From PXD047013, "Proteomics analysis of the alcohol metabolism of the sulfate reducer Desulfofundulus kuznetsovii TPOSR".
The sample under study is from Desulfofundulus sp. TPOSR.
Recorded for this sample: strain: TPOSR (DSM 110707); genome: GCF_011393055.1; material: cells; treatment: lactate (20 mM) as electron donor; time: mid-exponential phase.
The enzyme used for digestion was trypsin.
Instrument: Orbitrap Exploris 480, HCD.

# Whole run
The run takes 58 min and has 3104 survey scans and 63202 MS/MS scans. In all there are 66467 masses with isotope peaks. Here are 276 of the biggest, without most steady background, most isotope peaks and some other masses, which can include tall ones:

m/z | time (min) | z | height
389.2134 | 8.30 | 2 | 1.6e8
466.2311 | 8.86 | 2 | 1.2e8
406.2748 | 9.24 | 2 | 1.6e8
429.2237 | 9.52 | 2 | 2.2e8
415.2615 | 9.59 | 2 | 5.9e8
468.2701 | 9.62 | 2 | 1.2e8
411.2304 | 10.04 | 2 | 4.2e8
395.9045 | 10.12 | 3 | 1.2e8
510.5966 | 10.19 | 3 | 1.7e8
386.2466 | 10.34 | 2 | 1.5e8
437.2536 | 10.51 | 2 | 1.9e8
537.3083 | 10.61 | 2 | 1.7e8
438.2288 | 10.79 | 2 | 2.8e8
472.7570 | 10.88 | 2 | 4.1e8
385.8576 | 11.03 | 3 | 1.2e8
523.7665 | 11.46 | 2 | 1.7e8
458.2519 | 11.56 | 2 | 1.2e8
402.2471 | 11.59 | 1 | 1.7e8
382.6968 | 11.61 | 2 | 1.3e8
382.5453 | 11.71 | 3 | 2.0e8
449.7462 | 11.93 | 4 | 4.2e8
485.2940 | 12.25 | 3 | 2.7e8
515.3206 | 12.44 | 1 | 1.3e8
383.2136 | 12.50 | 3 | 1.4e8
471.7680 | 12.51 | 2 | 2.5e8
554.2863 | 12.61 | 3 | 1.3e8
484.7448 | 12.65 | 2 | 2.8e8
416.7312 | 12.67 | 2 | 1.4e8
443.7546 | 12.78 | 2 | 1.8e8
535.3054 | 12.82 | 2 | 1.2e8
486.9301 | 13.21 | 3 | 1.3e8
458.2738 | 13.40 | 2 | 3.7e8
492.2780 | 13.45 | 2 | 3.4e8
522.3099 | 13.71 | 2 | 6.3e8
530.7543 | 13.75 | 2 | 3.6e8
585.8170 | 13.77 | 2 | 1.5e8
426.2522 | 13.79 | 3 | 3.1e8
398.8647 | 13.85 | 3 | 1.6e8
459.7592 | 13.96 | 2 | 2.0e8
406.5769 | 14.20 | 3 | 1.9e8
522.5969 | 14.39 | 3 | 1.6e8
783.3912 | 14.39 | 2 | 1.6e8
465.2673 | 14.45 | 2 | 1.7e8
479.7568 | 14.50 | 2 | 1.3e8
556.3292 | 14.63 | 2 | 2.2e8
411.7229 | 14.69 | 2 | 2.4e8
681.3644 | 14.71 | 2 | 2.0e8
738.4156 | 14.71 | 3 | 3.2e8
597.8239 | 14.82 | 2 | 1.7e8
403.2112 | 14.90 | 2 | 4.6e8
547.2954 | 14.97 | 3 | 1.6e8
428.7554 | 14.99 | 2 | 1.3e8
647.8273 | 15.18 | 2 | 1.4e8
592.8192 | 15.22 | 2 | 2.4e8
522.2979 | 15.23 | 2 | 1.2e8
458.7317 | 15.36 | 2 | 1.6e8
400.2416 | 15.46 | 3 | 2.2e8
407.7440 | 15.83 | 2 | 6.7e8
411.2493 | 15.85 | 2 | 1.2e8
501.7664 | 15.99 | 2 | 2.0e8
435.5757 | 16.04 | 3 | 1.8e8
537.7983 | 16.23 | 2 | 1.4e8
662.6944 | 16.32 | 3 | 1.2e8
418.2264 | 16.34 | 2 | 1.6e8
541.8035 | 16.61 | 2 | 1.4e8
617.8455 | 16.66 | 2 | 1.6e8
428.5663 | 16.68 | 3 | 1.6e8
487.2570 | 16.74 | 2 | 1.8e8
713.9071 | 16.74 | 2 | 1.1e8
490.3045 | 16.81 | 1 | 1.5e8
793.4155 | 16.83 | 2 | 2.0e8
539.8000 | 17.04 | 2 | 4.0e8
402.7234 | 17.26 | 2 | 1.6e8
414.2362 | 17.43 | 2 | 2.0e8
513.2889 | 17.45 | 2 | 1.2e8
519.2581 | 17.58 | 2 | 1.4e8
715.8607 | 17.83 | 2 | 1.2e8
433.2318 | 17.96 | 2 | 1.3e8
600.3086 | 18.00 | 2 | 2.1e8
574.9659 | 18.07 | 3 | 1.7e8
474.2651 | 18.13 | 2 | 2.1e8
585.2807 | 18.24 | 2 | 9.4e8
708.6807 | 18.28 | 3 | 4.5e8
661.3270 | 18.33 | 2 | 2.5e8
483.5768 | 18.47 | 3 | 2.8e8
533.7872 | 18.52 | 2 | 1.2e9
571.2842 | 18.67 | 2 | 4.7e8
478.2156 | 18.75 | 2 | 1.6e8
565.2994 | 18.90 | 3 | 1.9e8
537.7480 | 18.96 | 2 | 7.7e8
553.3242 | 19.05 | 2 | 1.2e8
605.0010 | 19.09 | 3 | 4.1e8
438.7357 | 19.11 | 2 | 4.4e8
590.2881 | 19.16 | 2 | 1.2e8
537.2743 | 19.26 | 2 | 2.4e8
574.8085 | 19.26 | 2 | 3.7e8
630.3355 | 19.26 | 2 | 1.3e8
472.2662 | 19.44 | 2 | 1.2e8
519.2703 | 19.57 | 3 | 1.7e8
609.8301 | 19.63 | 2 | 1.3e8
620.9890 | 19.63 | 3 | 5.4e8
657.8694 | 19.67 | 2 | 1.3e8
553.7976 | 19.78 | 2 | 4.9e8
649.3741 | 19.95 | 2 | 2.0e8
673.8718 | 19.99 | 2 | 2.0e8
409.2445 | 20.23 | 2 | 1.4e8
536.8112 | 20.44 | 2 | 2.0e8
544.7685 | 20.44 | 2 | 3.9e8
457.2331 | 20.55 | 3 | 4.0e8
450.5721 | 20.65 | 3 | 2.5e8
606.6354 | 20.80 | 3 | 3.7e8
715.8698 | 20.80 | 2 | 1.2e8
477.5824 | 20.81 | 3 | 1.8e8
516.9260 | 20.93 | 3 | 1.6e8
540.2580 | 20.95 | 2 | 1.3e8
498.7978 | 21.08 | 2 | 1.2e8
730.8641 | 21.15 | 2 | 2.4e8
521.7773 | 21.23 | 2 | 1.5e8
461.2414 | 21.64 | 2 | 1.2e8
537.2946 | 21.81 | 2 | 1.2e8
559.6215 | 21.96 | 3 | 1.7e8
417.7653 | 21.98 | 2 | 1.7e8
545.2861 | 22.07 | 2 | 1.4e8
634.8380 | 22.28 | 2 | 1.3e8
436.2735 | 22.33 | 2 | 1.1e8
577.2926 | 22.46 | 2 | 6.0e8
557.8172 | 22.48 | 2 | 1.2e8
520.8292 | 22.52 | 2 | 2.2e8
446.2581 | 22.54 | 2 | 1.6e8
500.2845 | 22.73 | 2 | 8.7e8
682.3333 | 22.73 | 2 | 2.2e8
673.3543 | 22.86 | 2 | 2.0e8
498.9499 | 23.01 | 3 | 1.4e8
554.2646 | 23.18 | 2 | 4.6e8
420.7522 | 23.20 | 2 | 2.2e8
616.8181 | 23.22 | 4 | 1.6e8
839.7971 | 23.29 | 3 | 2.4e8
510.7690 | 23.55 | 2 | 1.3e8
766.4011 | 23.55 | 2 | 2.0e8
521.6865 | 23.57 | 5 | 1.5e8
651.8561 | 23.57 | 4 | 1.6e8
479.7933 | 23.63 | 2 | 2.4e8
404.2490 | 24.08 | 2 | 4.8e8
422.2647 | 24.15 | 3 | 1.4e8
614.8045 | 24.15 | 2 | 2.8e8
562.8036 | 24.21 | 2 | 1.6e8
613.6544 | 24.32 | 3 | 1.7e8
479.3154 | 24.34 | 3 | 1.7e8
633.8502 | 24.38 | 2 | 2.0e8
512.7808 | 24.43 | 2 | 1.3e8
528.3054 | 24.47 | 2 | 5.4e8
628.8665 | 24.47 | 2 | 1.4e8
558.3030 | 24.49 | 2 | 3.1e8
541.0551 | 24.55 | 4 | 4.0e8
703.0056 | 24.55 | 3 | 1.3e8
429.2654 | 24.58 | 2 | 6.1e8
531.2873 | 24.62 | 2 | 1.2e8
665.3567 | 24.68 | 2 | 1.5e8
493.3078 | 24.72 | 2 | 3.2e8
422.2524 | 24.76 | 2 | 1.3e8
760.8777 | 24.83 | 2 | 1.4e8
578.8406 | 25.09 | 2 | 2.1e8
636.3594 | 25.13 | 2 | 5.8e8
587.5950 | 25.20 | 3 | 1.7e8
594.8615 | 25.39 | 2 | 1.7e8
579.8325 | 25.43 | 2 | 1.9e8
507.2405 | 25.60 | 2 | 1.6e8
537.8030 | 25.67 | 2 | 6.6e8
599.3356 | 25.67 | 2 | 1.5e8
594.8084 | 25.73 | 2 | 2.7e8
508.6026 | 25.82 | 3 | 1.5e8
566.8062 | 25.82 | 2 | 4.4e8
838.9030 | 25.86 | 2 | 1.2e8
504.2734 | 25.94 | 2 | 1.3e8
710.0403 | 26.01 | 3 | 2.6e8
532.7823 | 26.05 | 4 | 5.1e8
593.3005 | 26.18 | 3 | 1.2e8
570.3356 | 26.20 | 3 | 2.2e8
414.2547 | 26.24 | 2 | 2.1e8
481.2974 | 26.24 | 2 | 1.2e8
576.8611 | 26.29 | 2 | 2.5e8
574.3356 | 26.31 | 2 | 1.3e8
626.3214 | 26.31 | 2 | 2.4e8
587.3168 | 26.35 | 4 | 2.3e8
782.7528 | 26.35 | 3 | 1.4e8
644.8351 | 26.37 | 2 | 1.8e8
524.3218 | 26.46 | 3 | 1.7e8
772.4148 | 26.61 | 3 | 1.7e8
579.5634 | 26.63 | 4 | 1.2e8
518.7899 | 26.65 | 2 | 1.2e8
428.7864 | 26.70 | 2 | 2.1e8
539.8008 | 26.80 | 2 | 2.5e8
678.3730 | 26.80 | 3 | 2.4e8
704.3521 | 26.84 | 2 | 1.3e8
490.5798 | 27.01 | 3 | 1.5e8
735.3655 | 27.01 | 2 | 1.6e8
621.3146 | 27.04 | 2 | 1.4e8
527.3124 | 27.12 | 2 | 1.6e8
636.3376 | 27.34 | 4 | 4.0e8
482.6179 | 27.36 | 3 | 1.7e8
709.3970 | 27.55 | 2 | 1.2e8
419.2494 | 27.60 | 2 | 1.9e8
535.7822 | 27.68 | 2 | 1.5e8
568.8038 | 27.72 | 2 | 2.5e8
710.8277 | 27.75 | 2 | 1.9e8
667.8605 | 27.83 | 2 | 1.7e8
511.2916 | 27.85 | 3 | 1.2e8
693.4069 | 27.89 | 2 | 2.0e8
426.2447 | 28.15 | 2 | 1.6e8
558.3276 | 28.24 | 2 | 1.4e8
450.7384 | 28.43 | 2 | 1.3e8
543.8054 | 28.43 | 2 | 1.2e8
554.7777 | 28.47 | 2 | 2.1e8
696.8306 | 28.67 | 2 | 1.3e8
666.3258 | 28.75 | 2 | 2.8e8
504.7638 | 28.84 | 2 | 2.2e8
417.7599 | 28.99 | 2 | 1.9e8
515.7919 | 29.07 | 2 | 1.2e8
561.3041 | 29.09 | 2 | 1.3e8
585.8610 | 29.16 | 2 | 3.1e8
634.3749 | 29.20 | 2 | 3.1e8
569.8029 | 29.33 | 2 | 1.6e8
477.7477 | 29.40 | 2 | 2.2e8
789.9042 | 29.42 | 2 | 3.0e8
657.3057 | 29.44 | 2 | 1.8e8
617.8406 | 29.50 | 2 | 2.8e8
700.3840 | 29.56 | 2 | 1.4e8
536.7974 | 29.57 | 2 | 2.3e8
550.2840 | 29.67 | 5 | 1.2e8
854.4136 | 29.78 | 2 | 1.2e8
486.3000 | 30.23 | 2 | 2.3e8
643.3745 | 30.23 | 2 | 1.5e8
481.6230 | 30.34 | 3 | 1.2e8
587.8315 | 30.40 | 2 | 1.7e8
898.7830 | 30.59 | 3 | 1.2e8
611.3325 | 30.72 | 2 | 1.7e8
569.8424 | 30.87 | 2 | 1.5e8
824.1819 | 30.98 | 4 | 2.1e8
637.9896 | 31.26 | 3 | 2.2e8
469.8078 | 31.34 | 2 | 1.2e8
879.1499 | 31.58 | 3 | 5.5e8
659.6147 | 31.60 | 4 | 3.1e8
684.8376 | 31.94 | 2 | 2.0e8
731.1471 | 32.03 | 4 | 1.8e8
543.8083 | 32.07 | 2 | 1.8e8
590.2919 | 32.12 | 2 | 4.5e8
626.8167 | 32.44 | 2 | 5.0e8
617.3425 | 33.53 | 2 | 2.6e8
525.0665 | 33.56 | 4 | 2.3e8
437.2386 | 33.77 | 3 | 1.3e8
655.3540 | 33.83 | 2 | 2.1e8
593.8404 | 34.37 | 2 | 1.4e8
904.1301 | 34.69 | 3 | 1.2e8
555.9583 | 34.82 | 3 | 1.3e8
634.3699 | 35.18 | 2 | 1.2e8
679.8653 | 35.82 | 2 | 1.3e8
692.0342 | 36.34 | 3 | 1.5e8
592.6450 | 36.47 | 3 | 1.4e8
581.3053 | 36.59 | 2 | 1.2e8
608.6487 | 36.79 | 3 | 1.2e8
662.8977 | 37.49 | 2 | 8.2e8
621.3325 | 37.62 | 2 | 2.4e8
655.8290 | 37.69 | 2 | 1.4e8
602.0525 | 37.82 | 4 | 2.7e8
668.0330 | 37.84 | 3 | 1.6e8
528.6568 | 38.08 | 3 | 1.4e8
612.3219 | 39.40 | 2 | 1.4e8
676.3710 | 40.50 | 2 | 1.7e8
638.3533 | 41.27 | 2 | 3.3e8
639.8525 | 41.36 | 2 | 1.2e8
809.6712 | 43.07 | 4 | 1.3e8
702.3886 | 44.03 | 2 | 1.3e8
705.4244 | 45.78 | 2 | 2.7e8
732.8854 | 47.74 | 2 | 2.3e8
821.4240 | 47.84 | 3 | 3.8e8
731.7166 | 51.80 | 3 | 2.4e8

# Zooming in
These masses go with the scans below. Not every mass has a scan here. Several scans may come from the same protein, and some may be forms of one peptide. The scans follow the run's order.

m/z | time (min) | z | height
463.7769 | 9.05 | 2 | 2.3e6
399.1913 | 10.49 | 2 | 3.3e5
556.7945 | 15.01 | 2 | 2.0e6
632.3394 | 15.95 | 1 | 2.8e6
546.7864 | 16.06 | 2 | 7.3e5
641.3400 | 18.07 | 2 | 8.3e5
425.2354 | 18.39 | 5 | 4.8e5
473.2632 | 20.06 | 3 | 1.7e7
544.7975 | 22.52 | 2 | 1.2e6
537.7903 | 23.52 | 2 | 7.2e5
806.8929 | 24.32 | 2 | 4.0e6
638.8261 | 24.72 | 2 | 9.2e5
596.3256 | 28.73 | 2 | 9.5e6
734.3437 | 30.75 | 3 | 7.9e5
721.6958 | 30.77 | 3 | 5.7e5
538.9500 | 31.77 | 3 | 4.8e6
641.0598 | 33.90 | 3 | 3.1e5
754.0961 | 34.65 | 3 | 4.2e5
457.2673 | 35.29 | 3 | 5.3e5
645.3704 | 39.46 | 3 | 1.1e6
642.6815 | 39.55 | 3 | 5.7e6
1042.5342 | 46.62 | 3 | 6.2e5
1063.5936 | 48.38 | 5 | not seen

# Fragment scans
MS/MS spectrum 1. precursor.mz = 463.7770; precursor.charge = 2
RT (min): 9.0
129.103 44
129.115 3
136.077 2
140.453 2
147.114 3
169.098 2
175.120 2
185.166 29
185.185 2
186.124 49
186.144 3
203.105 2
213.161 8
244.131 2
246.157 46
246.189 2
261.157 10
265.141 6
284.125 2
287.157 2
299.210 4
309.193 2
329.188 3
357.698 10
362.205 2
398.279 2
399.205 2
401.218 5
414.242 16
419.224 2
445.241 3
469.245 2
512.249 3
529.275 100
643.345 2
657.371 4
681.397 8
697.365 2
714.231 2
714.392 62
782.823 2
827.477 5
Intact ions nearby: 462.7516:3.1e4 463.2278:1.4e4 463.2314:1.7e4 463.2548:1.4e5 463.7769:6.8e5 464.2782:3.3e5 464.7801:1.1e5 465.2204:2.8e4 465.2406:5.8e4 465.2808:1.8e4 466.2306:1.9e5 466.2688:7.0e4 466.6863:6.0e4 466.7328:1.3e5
Peaks accounted for:
mz,ion
129.12,immonium R
169.10,internal PA
175.12,y1
185.17,a2
186.12,internal GK
213.16,b2
246.16,y2
265.14,y5^2+
284.13,internal PAD
299.21,internal LGK
329.19,y6^2+
357.70,y7^2+
398.28,b4
414.24,y8^2+
512.25,y5-NH3
529.28,y5
657.37,y6
681.40,b7
697.37,y7-NH3
714.39,y7
827.48,y8
Proposed peptide: VLGKPADAR, probability 99%

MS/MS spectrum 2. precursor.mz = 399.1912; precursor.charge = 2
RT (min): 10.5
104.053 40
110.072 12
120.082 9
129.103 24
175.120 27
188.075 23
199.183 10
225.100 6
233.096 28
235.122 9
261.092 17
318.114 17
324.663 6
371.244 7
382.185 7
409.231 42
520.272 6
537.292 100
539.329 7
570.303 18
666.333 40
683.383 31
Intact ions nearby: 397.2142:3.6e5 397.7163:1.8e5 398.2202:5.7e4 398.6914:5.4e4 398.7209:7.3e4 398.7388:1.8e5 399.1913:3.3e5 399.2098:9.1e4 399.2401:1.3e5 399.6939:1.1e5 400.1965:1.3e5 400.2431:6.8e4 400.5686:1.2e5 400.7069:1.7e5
Peaks accounted for: no ion series assigned
Proposed peptide: unidentified

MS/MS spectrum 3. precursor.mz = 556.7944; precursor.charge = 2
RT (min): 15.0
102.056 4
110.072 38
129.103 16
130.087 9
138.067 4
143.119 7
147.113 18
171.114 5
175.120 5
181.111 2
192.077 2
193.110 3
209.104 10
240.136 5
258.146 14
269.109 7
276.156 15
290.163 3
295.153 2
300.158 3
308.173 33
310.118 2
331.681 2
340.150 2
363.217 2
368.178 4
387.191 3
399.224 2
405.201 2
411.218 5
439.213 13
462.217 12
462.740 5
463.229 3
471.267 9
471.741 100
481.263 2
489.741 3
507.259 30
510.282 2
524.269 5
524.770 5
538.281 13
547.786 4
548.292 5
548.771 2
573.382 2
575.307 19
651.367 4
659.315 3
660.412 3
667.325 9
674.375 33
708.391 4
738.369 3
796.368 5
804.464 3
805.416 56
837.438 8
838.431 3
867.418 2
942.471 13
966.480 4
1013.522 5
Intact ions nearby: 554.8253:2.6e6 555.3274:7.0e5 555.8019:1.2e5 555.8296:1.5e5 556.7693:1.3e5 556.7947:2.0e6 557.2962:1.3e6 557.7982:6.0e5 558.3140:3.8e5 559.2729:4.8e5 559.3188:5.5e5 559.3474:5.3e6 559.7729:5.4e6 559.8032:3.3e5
Peaks accounted for:
mz,ion
102.06,immonium E
110.07,immonium H
129.10,y1-H2O
130.09,y1-NH3
143.12,a2
147.11,y1
171.11,b2
181.11,internal AH-CO
209.10,internal AH
258.15,y2-H2O
269.11,internal HM
276.16,y2
290.16,b3-H2O
300.16,internal LGE
308.17,b3
368.18,internal HMV
387.19,y3-H2O
399.22,internal VLGE
405.20,y3
411.22,a4
439.21,b4
462.22,y4
462.74,y8-H2O^2+
463.23,y8-NH3^2+
471.74,y8^2+
481.26,internal HMVL
507.26,y9^2+
538.28,b5
547.79,precursor-H2O^2+
548.29,precursor-H2O^2+ isotope
575.31,y5
651.37,b6
674.38,y6
708.39,b7
805.42,y7
837.44,b8
942.47,y8
966.48,b9
1013.52,y9
Proposed peptide: VAHMVLGEEK, probability 99%

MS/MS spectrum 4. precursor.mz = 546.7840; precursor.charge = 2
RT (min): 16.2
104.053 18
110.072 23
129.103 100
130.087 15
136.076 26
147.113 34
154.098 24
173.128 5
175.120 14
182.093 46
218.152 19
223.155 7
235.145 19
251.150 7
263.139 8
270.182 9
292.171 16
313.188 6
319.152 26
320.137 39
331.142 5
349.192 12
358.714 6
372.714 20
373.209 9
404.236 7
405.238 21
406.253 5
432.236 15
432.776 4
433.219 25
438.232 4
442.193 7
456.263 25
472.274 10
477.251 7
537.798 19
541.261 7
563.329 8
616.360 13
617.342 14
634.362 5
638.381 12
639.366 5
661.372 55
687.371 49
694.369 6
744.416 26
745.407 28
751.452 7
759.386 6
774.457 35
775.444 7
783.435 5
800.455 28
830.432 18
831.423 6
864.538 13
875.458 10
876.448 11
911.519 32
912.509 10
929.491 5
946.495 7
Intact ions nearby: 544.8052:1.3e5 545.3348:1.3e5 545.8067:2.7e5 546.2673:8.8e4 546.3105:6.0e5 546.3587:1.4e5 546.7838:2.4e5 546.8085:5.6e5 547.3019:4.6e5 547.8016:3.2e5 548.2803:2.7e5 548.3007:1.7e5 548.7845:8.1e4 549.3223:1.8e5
Peaks accounted for:
mz,ion
129.10,y1-H2O
130.09,y1-NH3
136.08,immonium Y
147.11,y1
235.15,a2
263.14,b2
472.27,y4
759.39,y7
830.43,y8
831.42,b8
929.49,y9
Proposed peptide: YVATGEPLDK, probability 90%

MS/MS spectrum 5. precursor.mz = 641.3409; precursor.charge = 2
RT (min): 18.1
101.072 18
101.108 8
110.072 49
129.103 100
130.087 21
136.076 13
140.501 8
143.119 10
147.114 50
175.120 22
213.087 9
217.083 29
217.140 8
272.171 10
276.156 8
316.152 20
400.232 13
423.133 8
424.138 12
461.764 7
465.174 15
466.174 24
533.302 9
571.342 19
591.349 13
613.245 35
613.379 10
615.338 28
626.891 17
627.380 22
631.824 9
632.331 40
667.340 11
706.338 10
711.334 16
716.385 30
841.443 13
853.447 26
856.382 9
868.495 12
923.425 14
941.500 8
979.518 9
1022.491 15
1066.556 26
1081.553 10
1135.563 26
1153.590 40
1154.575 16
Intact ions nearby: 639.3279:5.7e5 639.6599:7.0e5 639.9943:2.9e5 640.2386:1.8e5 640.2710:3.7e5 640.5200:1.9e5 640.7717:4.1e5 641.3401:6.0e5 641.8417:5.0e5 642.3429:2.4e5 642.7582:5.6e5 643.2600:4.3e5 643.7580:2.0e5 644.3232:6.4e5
Peaks accounted for:
mz,ion
101.11,a1
129.10,y1-H2O
130.09,y1-NH3
136.08,immonium Y
147.11,y1
571.34,y5
632.33,precursor-H2O^2+
711.33,b7
716.39,y6-H2O
923.43,b9
979.52,y9
1022.49,b10
1066.56,y10
1135.56,b11
1153.59,y11
Proposed peptide: KSSGTSYPDVLK, probability 99%

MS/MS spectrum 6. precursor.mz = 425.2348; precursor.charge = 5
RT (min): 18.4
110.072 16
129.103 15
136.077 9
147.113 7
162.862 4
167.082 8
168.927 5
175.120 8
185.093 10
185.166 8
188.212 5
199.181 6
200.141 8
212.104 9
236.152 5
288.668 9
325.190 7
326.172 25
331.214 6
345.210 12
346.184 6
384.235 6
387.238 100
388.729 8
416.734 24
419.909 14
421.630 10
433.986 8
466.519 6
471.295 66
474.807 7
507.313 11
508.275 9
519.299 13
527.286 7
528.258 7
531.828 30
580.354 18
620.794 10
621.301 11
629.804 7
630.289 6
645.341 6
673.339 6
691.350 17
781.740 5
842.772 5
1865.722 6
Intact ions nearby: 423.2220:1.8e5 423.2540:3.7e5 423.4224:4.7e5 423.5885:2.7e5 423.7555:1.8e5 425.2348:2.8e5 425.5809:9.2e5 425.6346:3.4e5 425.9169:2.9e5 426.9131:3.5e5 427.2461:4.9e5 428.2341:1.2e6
Peaks accounted for: no ion series assigned
Proposed peptide: unidentified

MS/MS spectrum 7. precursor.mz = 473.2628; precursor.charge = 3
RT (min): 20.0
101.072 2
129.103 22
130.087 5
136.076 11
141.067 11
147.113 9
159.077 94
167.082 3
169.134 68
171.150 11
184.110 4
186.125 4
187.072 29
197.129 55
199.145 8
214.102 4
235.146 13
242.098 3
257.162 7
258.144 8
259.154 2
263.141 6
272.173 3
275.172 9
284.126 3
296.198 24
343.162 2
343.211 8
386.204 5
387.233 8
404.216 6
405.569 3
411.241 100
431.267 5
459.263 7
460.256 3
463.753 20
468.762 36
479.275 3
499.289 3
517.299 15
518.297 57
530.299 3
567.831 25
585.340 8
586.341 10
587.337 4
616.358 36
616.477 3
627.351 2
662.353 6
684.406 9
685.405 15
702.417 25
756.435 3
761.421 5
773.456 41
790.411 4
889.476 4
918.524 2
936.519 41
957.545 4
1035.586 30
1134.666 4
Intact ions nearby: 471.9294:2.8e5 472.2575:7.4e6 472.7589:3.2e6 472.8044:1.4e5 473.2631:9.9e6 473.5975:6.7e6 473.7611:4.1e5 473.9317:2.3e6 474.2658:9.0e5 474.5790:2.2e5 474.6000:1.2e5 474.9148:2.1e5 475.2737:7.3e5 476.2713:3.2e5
Peaks accounted for:
mz,ion
129.10,y1-H2O
130.09,y1-NH3
136.08,immonium Y
147.11,y1
159.08,a2
187.07,b2
258.14,y2-H2O
284.13,b3
411.24,y10^3+
567.83,y9^2+
587.34,internal PGIRY
616.36,y10^2+
Proposed peptide: DAPGIRYRGREK, probability 65%

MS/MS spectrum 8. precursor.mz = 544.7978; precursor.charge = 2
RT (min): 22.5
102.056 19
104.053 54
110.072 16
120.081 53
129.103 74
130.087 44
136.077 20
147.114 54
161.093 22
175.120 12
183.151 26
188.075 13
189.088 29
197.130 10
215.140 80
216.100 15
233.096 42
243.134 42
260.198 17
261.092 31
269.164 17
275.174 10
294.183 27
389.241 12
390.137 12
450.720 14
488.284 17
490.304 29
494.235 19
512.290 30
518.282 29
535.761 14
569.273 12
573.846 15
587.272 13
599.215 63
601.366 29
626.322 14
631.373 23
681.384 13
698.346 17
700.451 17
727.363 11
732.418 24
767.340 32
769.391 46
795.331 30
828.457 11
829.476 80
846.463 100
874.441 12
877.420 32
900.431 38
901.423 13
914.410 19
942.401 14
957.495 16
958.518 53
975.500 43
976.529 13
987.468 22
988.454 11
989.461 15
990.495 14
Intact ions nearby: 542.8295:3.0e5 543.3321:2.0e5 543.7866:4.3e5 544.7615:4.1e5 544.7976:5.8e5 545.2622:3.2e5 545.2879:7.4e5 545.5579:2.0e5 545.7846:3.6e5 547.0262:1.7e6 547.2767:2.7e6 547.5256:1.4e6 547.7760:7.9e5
Peaks accounted for:
mz,ion
102.06,immonium E
129.10,y1-H2O
130.09,y1-NH3
147.11,y1
215.14,a2
243.13,b2
260.20,y2
389.24,y3
518.28,y4
631.37,y5
732.42,y6
828.46,y7-H2O
846.46,y7
957.50,y8-H2O
975.50,y8
Proposed peptide: LENTLEEIK, probability 99%

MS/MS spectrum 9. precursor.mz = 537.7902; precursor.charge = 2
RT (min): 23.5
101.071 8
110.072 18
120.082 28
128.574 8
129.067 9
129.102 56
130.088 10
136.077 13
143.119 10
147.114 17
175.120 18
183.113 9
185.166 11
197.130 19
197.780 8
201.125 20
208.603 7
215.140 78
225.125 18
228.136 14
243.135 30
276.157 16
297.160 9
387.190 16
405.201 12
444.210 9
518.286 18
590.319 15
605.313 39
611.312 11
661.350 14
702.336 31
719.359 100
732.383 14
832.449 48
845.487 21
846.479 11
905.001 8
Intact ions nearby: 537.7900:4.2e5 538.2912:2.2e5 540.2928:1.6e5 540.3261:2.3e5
Peaks accounted for:
mz,ion
129.10,y1-H2O
130.09,y1-NH3
147.11,y1
183.11,internal SL-H2O
201.13,internal SL
215.14,a2
225.13,b2-H2O
228.14,internal IN
243.14,b2
276.16,y2
387.19,y3-H2O
405.20,y3
444.21,internal NSLE
518.29,y4
605.31,y5
702.34,y6-NH3
719.36,y6
832.45,y7
Proposed peptide: ELINSLEEK, probability 99%

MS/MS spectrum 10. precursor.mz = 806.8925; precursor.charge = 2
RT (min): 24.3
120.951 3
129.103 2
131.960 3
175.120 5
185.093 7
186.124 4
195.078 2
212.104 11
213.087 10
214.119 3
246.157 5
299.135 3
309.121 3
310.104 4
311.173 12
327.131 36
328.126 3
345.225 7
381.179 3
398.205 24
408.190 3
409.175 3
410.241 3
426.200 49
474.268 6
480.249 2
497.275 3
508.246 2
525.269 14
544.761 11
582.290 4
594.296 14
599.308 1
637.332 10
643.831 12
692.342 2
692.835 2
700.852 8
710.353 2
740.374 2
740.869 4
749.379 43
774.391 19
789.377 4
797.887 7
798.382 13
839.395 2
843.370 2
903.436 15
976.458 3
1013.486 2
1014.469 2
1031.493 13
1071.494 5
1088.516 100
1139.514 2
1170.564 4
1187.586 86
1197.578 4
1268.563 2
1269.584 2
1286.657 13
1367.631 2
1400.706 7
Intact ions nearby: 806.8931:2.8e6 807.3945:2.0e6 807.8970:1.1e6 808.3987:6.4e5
Peaks accounted for: no ion series assigned
Proposed peptide: not identified

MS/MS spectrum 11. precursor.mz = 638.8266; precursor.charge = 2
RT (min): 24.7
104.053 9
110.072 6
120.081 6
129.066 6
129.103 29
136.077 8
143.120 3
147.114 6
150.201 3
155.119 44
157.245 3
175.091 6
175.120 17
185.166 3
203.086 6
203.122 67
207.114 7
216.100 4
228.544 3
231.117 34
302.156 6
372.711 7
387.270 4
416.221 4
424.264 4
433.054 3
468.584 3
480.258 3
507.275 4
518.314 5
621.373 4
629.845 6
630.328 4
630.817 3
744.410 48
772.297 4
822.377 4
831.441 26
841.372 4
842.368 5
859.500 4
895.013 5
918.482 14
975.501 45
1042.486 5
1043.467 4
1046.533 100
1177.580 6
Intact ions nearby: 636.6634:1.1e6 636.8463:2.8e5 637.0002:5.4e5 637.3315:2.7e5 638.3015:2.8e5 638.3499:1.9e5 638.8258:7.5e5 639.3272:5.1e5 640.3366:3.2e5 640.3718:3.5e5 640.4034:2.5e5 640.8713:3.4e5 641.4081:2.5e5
Peaks accounted for:
mz,ion
104.05,immonium M
129.07,internal AG
175.09,internal MA-CO
175.12,y1
203.09,internal MA
203.12,a2
216.10,internal AGS
231.12,b2
302.16,b3
372.71,y6^2+
387.27,y3
416.22,y7^2+
518.31,y4
630.33,y5-NH3
744.41,y6
831.44,y7
918.48,y8
975.50,y9
1046.53,y10
1177.58,y11
Proposed peptide: VMAGSSPEMLVR, probability 99%

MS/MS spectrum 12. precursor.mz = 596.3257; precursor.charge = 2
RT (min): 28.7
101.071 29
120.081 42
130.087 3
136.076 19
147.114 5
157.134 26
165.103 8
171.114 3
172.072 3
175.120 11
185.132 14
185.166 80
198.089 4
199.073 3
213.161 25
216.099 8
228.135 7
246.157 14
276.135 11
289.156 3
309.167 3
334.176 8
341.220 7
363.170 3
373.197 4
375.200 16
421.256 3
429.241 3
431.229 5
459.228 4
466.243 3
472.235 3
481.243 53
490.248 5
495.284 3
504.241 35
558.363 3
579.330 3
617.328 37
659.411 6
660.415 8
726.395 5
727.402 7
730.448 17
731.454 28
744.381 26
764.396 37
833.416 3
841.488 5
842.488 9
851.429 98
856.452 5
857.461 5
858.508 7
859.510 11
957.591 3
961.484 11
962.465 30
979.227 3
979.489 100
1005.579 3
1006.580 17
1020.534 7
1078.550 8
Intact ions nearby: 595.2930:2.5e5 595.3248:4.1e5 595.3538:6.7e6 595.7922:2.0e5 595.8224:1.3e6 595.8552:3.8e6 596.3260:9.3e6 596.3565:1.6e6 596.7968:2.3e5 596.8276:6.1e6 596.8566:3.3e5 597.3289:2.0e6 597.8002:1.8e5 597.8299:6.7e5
Peaks accounted for: no ion series assigned
Proposed peptide: no peptide assigned

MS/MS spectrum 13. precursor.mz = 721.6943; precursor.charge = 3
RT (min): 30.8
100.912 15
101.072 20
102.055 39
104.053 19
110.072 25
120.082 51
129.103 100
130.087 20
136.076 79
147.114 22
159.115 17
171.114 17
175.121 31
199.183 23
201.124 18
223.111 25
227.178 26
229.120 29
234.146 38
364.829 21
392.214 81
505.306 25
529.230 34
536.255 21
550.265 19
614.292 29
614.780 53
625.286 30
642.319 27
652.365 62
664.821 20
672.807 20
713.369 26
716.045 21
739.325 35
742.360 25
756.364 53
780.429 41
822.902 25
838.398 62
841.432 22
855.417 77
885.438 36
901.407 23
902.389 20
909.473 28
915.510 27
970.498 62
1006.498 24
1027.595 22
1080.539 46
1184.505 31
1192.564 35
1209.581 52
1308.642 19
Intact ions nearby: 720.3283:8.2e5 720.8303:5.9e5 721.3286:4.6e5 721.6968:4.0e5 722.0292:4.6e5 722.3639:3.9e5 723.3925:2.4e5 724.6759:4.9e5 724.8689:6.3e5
Peaks accounted for:
mz,ion
101.07,immonium Q
102.06,immonium E
120.08,immonium F
129.10,y1-H2O
130.09,y1-NH3
147.11,y1
171.11,b2
201.12,internal IS
229.12,internal VE
234.15,y2
392.21,y4
505.31,y5
529.23,b5
625.29,b6-NH3
642.32,b6
652.37,y6
739.33,b7-NH3
756.36,b7
780.43,y7
838.40,b8-NH3
855.42,b8
909.47,y8
1006.50,y9-NH3
1080.54,y10
1192.56,y11-NH3
1209.58,y11
1308.64,y12
Proposed peptide: LGEDNINVVEGNEQFISASK, probability 99%

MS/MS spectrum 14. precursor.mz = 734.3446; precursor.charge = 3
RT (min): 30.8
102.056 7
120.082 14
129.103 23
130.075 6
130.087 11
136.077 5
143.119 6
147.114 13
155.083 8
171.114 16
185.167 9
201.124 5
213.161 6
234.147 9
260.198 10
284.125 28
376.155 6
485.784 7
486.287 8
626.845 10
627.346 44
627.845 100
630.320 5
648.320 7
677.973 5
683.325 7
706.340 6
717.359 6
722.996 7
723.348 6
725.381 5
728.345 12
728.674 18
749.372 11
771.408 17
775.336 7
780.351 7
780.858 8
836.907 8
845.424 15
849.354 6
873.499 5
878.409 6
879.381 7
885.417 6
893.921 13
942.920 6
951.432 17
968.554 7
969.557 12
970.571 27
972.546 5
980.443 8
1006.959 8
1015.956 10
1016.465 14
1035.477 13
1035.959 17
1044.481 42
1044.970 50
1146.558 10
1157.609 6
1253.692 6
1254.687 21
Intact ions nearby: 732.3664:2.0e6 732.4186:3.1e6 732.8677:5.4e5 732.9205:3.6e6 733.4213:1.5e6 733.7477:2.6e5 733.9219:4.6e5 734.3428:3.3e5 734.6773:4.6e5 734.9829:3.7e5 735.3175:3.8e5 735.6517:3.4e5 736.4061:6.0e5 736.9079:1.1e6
Peaks accounted for:
mz,ion
102.06,immonium E
120.08,immonium F
129.10,y1-H2O
130.09,y1-NH3
143.12,a2
147.11,y1
171.11,b2
234.15,y2
723.35,y13^2+
728.35,precursor-H2O^3+
728.67,precursor-NH3^3+
780.35,y14^2+
780.86,y14^2+ isotope
836.91,y15^2+
885.42,y16-NH3^2+
893.92,y16^2+
942.92,y17-NH3^2+
951.43,y17^2+
1006.96,y18-H2O^2+
1015.96,y18^2+
1016.47,y18^2+ isotope
1035.48,y19-H2O^2+
1035.96,y19-NH3^2+
1044.48,y19^2+
Proposed peptide: LGEDNINVVEGNEQFISASK plus a potassium ion in place of a proton (+37.956 Da), site not determined, probability 40%

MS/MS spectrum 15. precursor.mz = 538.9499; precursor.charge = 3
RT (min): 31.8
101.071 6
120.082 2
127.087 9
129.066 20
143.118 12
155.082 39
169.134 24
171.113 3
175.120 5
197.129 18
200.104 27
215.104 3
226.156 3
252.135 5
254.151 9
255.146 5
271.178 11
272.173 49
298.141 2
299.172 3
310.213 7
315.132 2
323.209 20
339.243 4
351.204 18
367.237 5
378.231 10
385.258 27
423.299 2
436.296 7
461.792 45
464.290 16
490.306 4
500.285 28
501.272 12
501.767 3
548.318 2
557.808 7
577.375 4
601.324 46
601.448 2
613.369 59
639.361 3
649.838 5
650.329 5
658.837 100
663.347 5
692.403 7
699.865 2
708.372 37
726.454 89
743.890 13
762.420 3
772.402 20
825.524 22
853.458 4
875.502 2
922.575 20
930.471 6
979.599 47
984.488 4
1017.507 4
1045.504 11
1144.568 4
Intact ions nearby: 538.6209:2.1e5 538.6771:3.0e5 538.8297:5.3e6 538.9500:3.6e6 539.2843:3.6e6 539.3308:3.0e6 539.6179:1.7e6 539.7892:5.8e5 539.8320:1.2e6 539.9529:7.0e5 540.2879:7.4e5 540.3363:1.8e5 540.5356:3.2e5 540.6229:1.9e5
Peaks accounted for:
mz,ion
101.07,a2
129.07,b2
175.12,y1
200.10,b3
255.15,y2-NH3
271.18,a4
272.17,y2
299.17,b4
378.23,y6^2+
557.81,y9^2+
601.32,y10^2+
639.36,y5-NH3
649.84,y11-H2O^2+
650.33,y11-NH3^2+
658.84,y11^2+
699.87,y12-NH3^2+
708.37,y12^2+
743.89,y13^2+
772.40,y14^2+
853.46,y7-NH3
984.49,y8-NH3
Proposed peptide: AGAVDSIMDVVREPR, probability 98%

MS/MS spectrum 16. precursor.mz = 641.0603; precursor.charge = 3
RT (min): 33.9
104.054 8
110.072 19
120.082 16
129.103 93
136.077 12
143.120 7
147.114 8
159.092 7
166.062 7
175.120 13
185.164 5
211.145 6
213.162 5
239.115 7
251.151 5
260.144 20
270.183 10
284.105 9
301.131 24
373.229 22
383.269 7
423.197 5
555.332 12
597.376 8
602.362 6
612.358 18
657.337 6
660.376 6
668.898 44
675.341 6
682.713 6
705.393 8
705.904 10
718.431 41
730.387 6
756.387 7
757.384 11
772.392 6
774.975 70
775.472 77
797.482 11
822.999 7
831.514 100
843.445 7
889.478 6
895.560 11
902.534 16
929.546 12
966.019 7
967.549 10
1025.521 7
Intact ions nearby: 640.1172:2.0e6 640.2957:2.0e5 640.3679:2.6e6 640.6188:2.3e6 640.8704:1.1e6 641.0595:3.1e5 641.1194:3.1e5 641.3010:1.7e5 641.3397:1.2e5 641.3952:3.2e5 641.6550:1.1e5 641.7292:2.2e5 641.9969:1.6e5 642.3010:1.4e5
Peaks accounted for:
mz,ion
104.05,immonium M
175.12,y1
185.16,internal LV-CO
213.16,internal LV
260.14,b2
373.23,b3
555.33,y10^2+
597.38,y16^3+
612.36,y11^2+
668.90,y12^2+
718.43,y13^2+
774.98,y14^2+
775.47,y14^2+ isotope
823.00,y15-NH3^2+
831.51,y15^2+
895.56,y16^2+
Proposed peptide: MKILVLNGPNLNLLGRR, probability 99%

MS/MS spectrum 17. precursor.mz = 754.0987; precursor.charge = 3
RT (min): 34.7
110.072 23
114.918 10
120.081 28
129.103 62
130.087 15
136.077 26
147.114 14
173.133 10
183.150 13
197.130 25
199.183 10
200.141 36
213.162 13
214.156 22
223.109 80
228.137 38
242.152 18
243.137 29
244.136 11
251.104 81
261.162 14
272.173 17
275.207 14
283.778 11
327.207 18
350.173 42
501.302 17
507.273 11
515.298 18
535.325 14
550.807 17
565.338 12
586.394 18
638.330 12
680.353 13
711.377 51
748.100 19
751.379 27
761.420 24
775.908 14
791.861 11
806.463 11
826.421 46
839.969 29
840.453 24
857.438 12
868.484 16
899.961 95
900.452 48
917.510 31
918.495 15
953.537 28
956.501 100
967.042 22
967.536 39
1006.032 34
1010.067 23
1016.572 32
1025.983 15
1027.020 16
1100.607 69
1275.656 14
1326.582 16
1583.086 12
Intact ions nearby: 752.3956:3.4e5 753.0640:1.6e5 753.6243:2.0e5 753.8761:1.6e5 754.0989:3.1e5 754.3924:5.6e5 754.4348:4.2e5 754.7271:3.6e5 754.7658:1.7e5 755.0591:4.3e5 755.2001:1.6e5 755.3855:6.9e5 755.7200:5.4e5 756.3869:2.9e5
Peaks accounted for:
mz,ion
110.07,immonium H
129.10,y1-H2O
130.09,y1-NH3
136.08,immonium Y
147.11,y1
214.16,a2
242.15,b2
275.21,y2
515.30,b9-H2O^2+
535.33,y4
550.81,y9^2+
565.34,b5-NH3
748.10,precursor-H2O^3+
761.42,y6
839.97,y14^2+
953.54,y16^2+
1010.07,y17^2+
1100.61,y9
Proposed peptide: QLLNIIQSHLPIEPEPYKK, probability 90%

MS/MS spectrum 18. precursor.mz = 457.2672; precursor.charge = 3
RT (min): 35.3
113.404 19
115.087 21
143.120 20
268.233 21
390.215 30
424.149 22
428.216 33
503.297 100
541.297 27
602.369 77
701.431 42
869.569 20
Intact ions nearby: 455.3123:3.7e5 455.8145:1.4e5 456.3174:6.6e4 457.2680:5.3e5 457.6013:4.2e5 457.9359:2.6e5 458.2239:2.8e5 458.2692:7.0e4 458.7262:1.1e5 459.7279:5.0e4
Peaks accounted for:
mz,ion
390.22,y3
428.22,b4
503.30,y4
541.30,b5
602.37,y5
701.43,y6
Proposed peptide: QGEILQVVLSQR, probability 99%

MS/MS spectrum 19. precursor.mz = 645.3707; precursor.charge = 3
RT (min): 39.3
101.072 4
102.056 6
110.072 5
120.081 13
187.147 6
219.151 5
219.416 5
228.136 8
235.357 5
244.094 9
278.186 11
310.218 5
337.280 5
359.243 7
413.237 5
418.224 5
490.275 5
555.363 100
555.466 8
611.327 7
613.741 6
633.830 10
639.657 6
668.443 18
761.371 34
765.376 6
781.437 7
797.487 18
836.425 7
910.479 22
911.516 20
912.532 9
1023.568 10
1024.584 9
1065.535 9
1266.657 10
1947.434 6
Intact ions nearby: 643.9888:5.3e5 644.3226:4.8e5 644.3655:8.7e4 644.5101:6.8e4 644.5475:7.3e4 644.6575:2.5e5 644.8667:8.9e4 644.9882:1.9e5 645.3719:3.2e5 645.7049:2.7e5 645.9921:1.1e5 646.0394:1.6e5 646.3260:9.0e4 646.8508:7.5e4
Peaks accounted for:
mz,ion
102.06,immonium E
110.07,immonium H
120.08,immonium F
219.15,a2
228.14,internal LN
244.09,internal NE
278.19,y5^2+
359.24,y3
413.24,internal GLEL
555.36,y5
611.33,b6
633.83,b12^2+
668.44,y6
781.44,b8
797.49,y7
910.48,b9
911.52,y8
1023.57,b10
1266.66,b12
Proposed peptide: FVAHGVGLELNELPVLAR, probability 85%

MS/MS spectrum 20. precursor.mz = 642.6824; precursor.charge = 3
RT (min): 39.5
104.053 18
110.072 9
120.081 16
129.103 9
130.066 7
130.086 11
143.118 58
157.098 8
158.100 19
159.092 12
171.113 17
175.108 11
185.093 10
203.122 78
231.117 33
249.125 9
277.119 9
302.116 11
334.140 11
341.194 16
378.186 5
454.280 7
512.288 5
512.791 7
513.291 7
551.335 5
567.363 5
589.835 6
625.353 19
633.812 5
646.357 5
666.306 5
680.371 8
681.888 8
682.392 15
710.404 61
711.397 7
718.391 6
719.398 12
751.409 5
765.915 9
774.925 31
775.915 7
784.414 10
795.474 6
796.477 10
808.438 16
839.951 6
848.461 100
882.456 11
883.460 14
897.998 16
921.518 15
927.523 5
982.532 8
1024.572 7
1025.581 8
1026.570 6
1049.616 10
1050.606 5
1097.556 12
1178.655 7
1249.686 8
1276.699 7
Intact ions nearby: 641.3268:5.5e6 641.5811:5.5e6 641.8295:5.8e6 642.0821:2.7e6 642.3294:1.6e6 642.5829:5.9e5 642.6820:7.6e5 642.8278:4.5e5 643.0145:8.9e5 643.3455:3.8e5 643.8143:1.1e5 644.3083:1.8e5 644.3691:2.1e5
Peaks accounted for:
mz,ion
104.05,immonium M
120.08,immonium F
129.10,y1-H2O
130.09,y1-NH3
143.12,internal GL-CO
171.11,internal GL
203.12,a2
231.12,b2
249.13,internal TF
378.19,b3
551.34,y4
646.36,y10^2+
680.37,y5
765.92,y13-H2O^2+
774.93,y13^2+
808.44,y6
839.95,y14-NH3^2+
848.46,y14^2+
898.00,y15^2+
921.52,y7
Proposed peptide: MVFSGLAE(+14.02)RLQETFRK, probability 50%; alternatively MVFSGLAER(+14.02)LQETFRK, probability 40%
These differ only in where the modification sits.

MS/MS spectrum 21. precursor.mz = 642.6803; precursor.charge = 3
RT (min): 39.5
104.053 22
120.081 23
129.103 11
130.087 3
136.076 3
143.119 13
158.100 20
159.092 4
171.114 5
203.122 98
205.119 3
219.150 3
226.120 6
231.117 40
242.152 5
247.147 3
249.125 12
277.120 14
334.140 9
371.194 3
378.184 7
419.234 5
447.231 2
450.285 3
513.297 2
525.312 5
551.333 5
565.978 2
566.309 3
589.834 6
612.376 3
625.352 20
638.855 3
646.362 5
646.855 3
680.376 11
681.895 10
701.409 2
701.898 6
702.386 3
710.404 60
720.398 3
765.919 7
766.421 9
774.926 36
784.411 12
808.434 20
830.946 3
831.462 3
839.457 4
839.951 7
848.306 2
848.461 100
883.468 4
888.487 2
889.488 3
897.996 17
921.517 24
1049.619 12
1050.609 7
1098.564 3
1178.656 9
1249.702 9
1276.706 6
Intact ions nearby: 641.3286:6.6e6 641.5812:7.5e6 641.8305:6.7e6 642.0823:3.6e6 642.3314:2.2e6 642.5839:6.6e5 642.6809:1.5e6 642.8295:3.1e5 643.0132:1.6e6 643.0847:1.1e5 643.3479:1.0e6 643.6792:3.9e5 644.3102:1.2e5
Peaks accounted for:
mz,ion
104.05,immonium M
120.08,immonium F
129.10,y1-H2O
130.09,y1-NH3
143.12,internal GL-CO
171.11,internal GL
203.12,a2
219.15,internal VF-CO
231.12,b2
242.15,internal LQ
247.15,internal VF
249.13,internal TF
371.19,internal LQE
378.18,b3
450.29,y3
551.33,y4
565.98,y14^3+
566.31,y14^3+ isotope
646.36,y10^2+
680.38,y5
765.92,y13-H2O^2+
766.42,y13-NH3^2+
774.93,y13^2+
808.43,y6
839.46,y14-H2O^2+
839.95,y14-NH3^2+
848.46,y14^2+
889.49,y15-NH3^2+
898.00,y15^2+
921.52,y7
Proposed peptide: MVFSGLAE(+14.02)RLQETFRK, probability 50%; alternatively MVFSGLAER(+14.02)LQETFRK, probability 40%
These differ only in where the modification sits.

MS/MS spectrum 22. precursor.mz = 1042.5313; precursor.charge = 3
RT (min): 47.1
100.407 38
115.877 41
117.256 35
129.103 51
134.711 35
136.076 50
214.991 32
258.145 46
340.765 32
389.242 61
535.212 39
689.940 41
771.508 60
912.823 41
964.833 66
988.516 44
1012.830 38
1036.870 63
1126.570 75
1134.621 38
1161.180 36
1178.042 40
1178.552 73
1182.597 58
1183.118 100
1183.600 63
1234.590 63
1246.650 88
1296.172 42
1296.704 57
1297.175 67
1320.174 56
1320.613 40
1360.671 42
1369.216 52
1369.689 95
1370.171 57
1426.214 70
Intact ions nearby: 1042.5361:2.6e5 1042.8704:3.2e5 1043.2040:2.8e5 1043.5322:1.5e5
Peaks accounted for: no ion series assigned
Proposed peptide: unknown

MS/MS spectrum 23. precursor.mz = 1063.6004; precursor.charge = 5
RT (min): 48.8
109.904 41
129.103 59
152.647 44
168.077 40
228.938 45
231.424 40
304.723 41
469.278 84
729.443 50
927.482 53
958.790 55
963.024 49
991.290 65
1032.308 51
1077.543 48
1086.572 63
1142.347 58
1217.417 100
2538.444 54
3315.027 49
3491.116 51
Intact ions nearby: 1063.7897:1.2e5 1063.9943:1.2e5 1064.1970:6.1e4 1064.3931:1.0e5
Peaks accounted for: no ion series assigned
Proposed peptide: unassigned

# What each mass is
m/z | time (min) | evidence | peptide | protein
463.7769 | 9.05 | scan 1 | VLGKPADAR | dTTP/UTP pyrophosphatase (A0A1M6FK10)
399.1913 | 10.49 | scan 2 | unlabelled | -
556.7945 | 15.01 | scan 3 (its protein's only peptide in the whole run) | VAHMVLGEEK | NAD/GMP synthase domain-containing protein (A0A1M6FAM8) (rests on one peptide)
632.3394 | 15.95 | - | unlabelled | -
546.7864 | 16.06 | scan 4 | YVATGEPLDK | dTTP/UTP pyrophosphatase (A0A1M6FK10)
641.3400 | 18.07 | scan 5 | KSSGTSYPDVLK | PRSS1 of Bos taurus, a contaminant
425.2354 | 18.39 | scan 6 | unlabelled | -
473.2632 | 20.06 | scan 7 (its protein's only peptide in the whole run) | DAPGIRYRGREK (uncertain) | Uncharacterized protein (A0A6N7ITU2), if the peptide is right (rests on one peptide)
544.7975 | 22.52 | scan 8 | LENTLEEIK | siroheme decarboxylase (A0A1M6L7D8)
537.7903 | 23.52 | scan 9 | ELINSLEEK | TIGR00269 family protein (A0A1M6IZD4)
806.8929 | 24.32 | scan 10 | unlabelled | -
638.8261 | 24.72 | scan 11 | VMAGSSPEMLVR | Anthranilate synthase component 1 (A0A1M6HGA7)
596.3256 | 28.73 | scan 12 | unlabelled | -
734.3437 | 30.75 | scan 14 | LGEDNINVVEGNEQFISASK, carrying a potassium ion in place of a proton (+37.956 Da) at an undetermined site (only a guess) | PRSS1 of Bos taurus, a contaminant, if the peptide is right
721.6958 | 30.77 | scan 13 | LGEDNINVVEGNEQFISASK | PRSS1 of Bos taurus, a contaminant
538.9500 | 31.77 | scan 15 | AGAVDSIMDVVREPR | tadA
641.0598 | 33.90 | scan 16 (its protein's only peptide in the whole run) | MKILVLNGPNLNLLGRR | aroQ (rests on one peptide)
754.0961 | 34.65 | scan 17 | QLLNIIQSHLPIEPEPYKK | siroheme decarboxylase (A0A1M6L7D8)
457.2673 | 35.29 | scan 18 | QGEILQVVLSQR | Anthranilate synthase component 1 (A0A1M6HGA7)
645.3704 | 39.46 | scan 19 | FVAHGVGLELNELPVLAR | -
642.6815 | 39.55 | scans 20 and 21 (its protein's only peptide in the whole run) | MVFSGLAE(+14.02)RLQETFRK (site uncertain) | ffh (rests on one peptide)
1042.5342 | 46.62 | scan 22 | unlabelled | -
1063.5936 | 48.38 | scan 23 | unlabelled | -

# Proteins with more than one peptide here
- Scans 1 and 4: 2 peptides of dTTP/UTP pyrophosphatase (SAMN02745219_01496, A0A1M6FK10, Desulfofundulus thermosubterraneus). These scans cover residues 78-86 and 138-147 of its 197 residues.
- Scans 5 and 13: 2 peptides of Serine protease 1 (PRSS1, P00760, Bos taurus), a common contaminant. These scans cover residues 73-92 and 148-159 of its 246 residues. Scan 14 may belong here too.
- Scans 8 and 17: 2 peptides of siroheme decarboxylase (SAMN02745219_03072, A0A1M6L7D8, Desulfofundulus thermosubterraneus). These scans cover residues 9-27 and 117-125 of its 156 residues.
- Scans 11 and 18: 2 peptides of Anthranilate synthase component 1 (SAMN02745219_02008, A0A1M6HGA7, Desulfofundulus thermosubterraneus). These scans cover residues 299-310 and 344-355 of its 550 residues.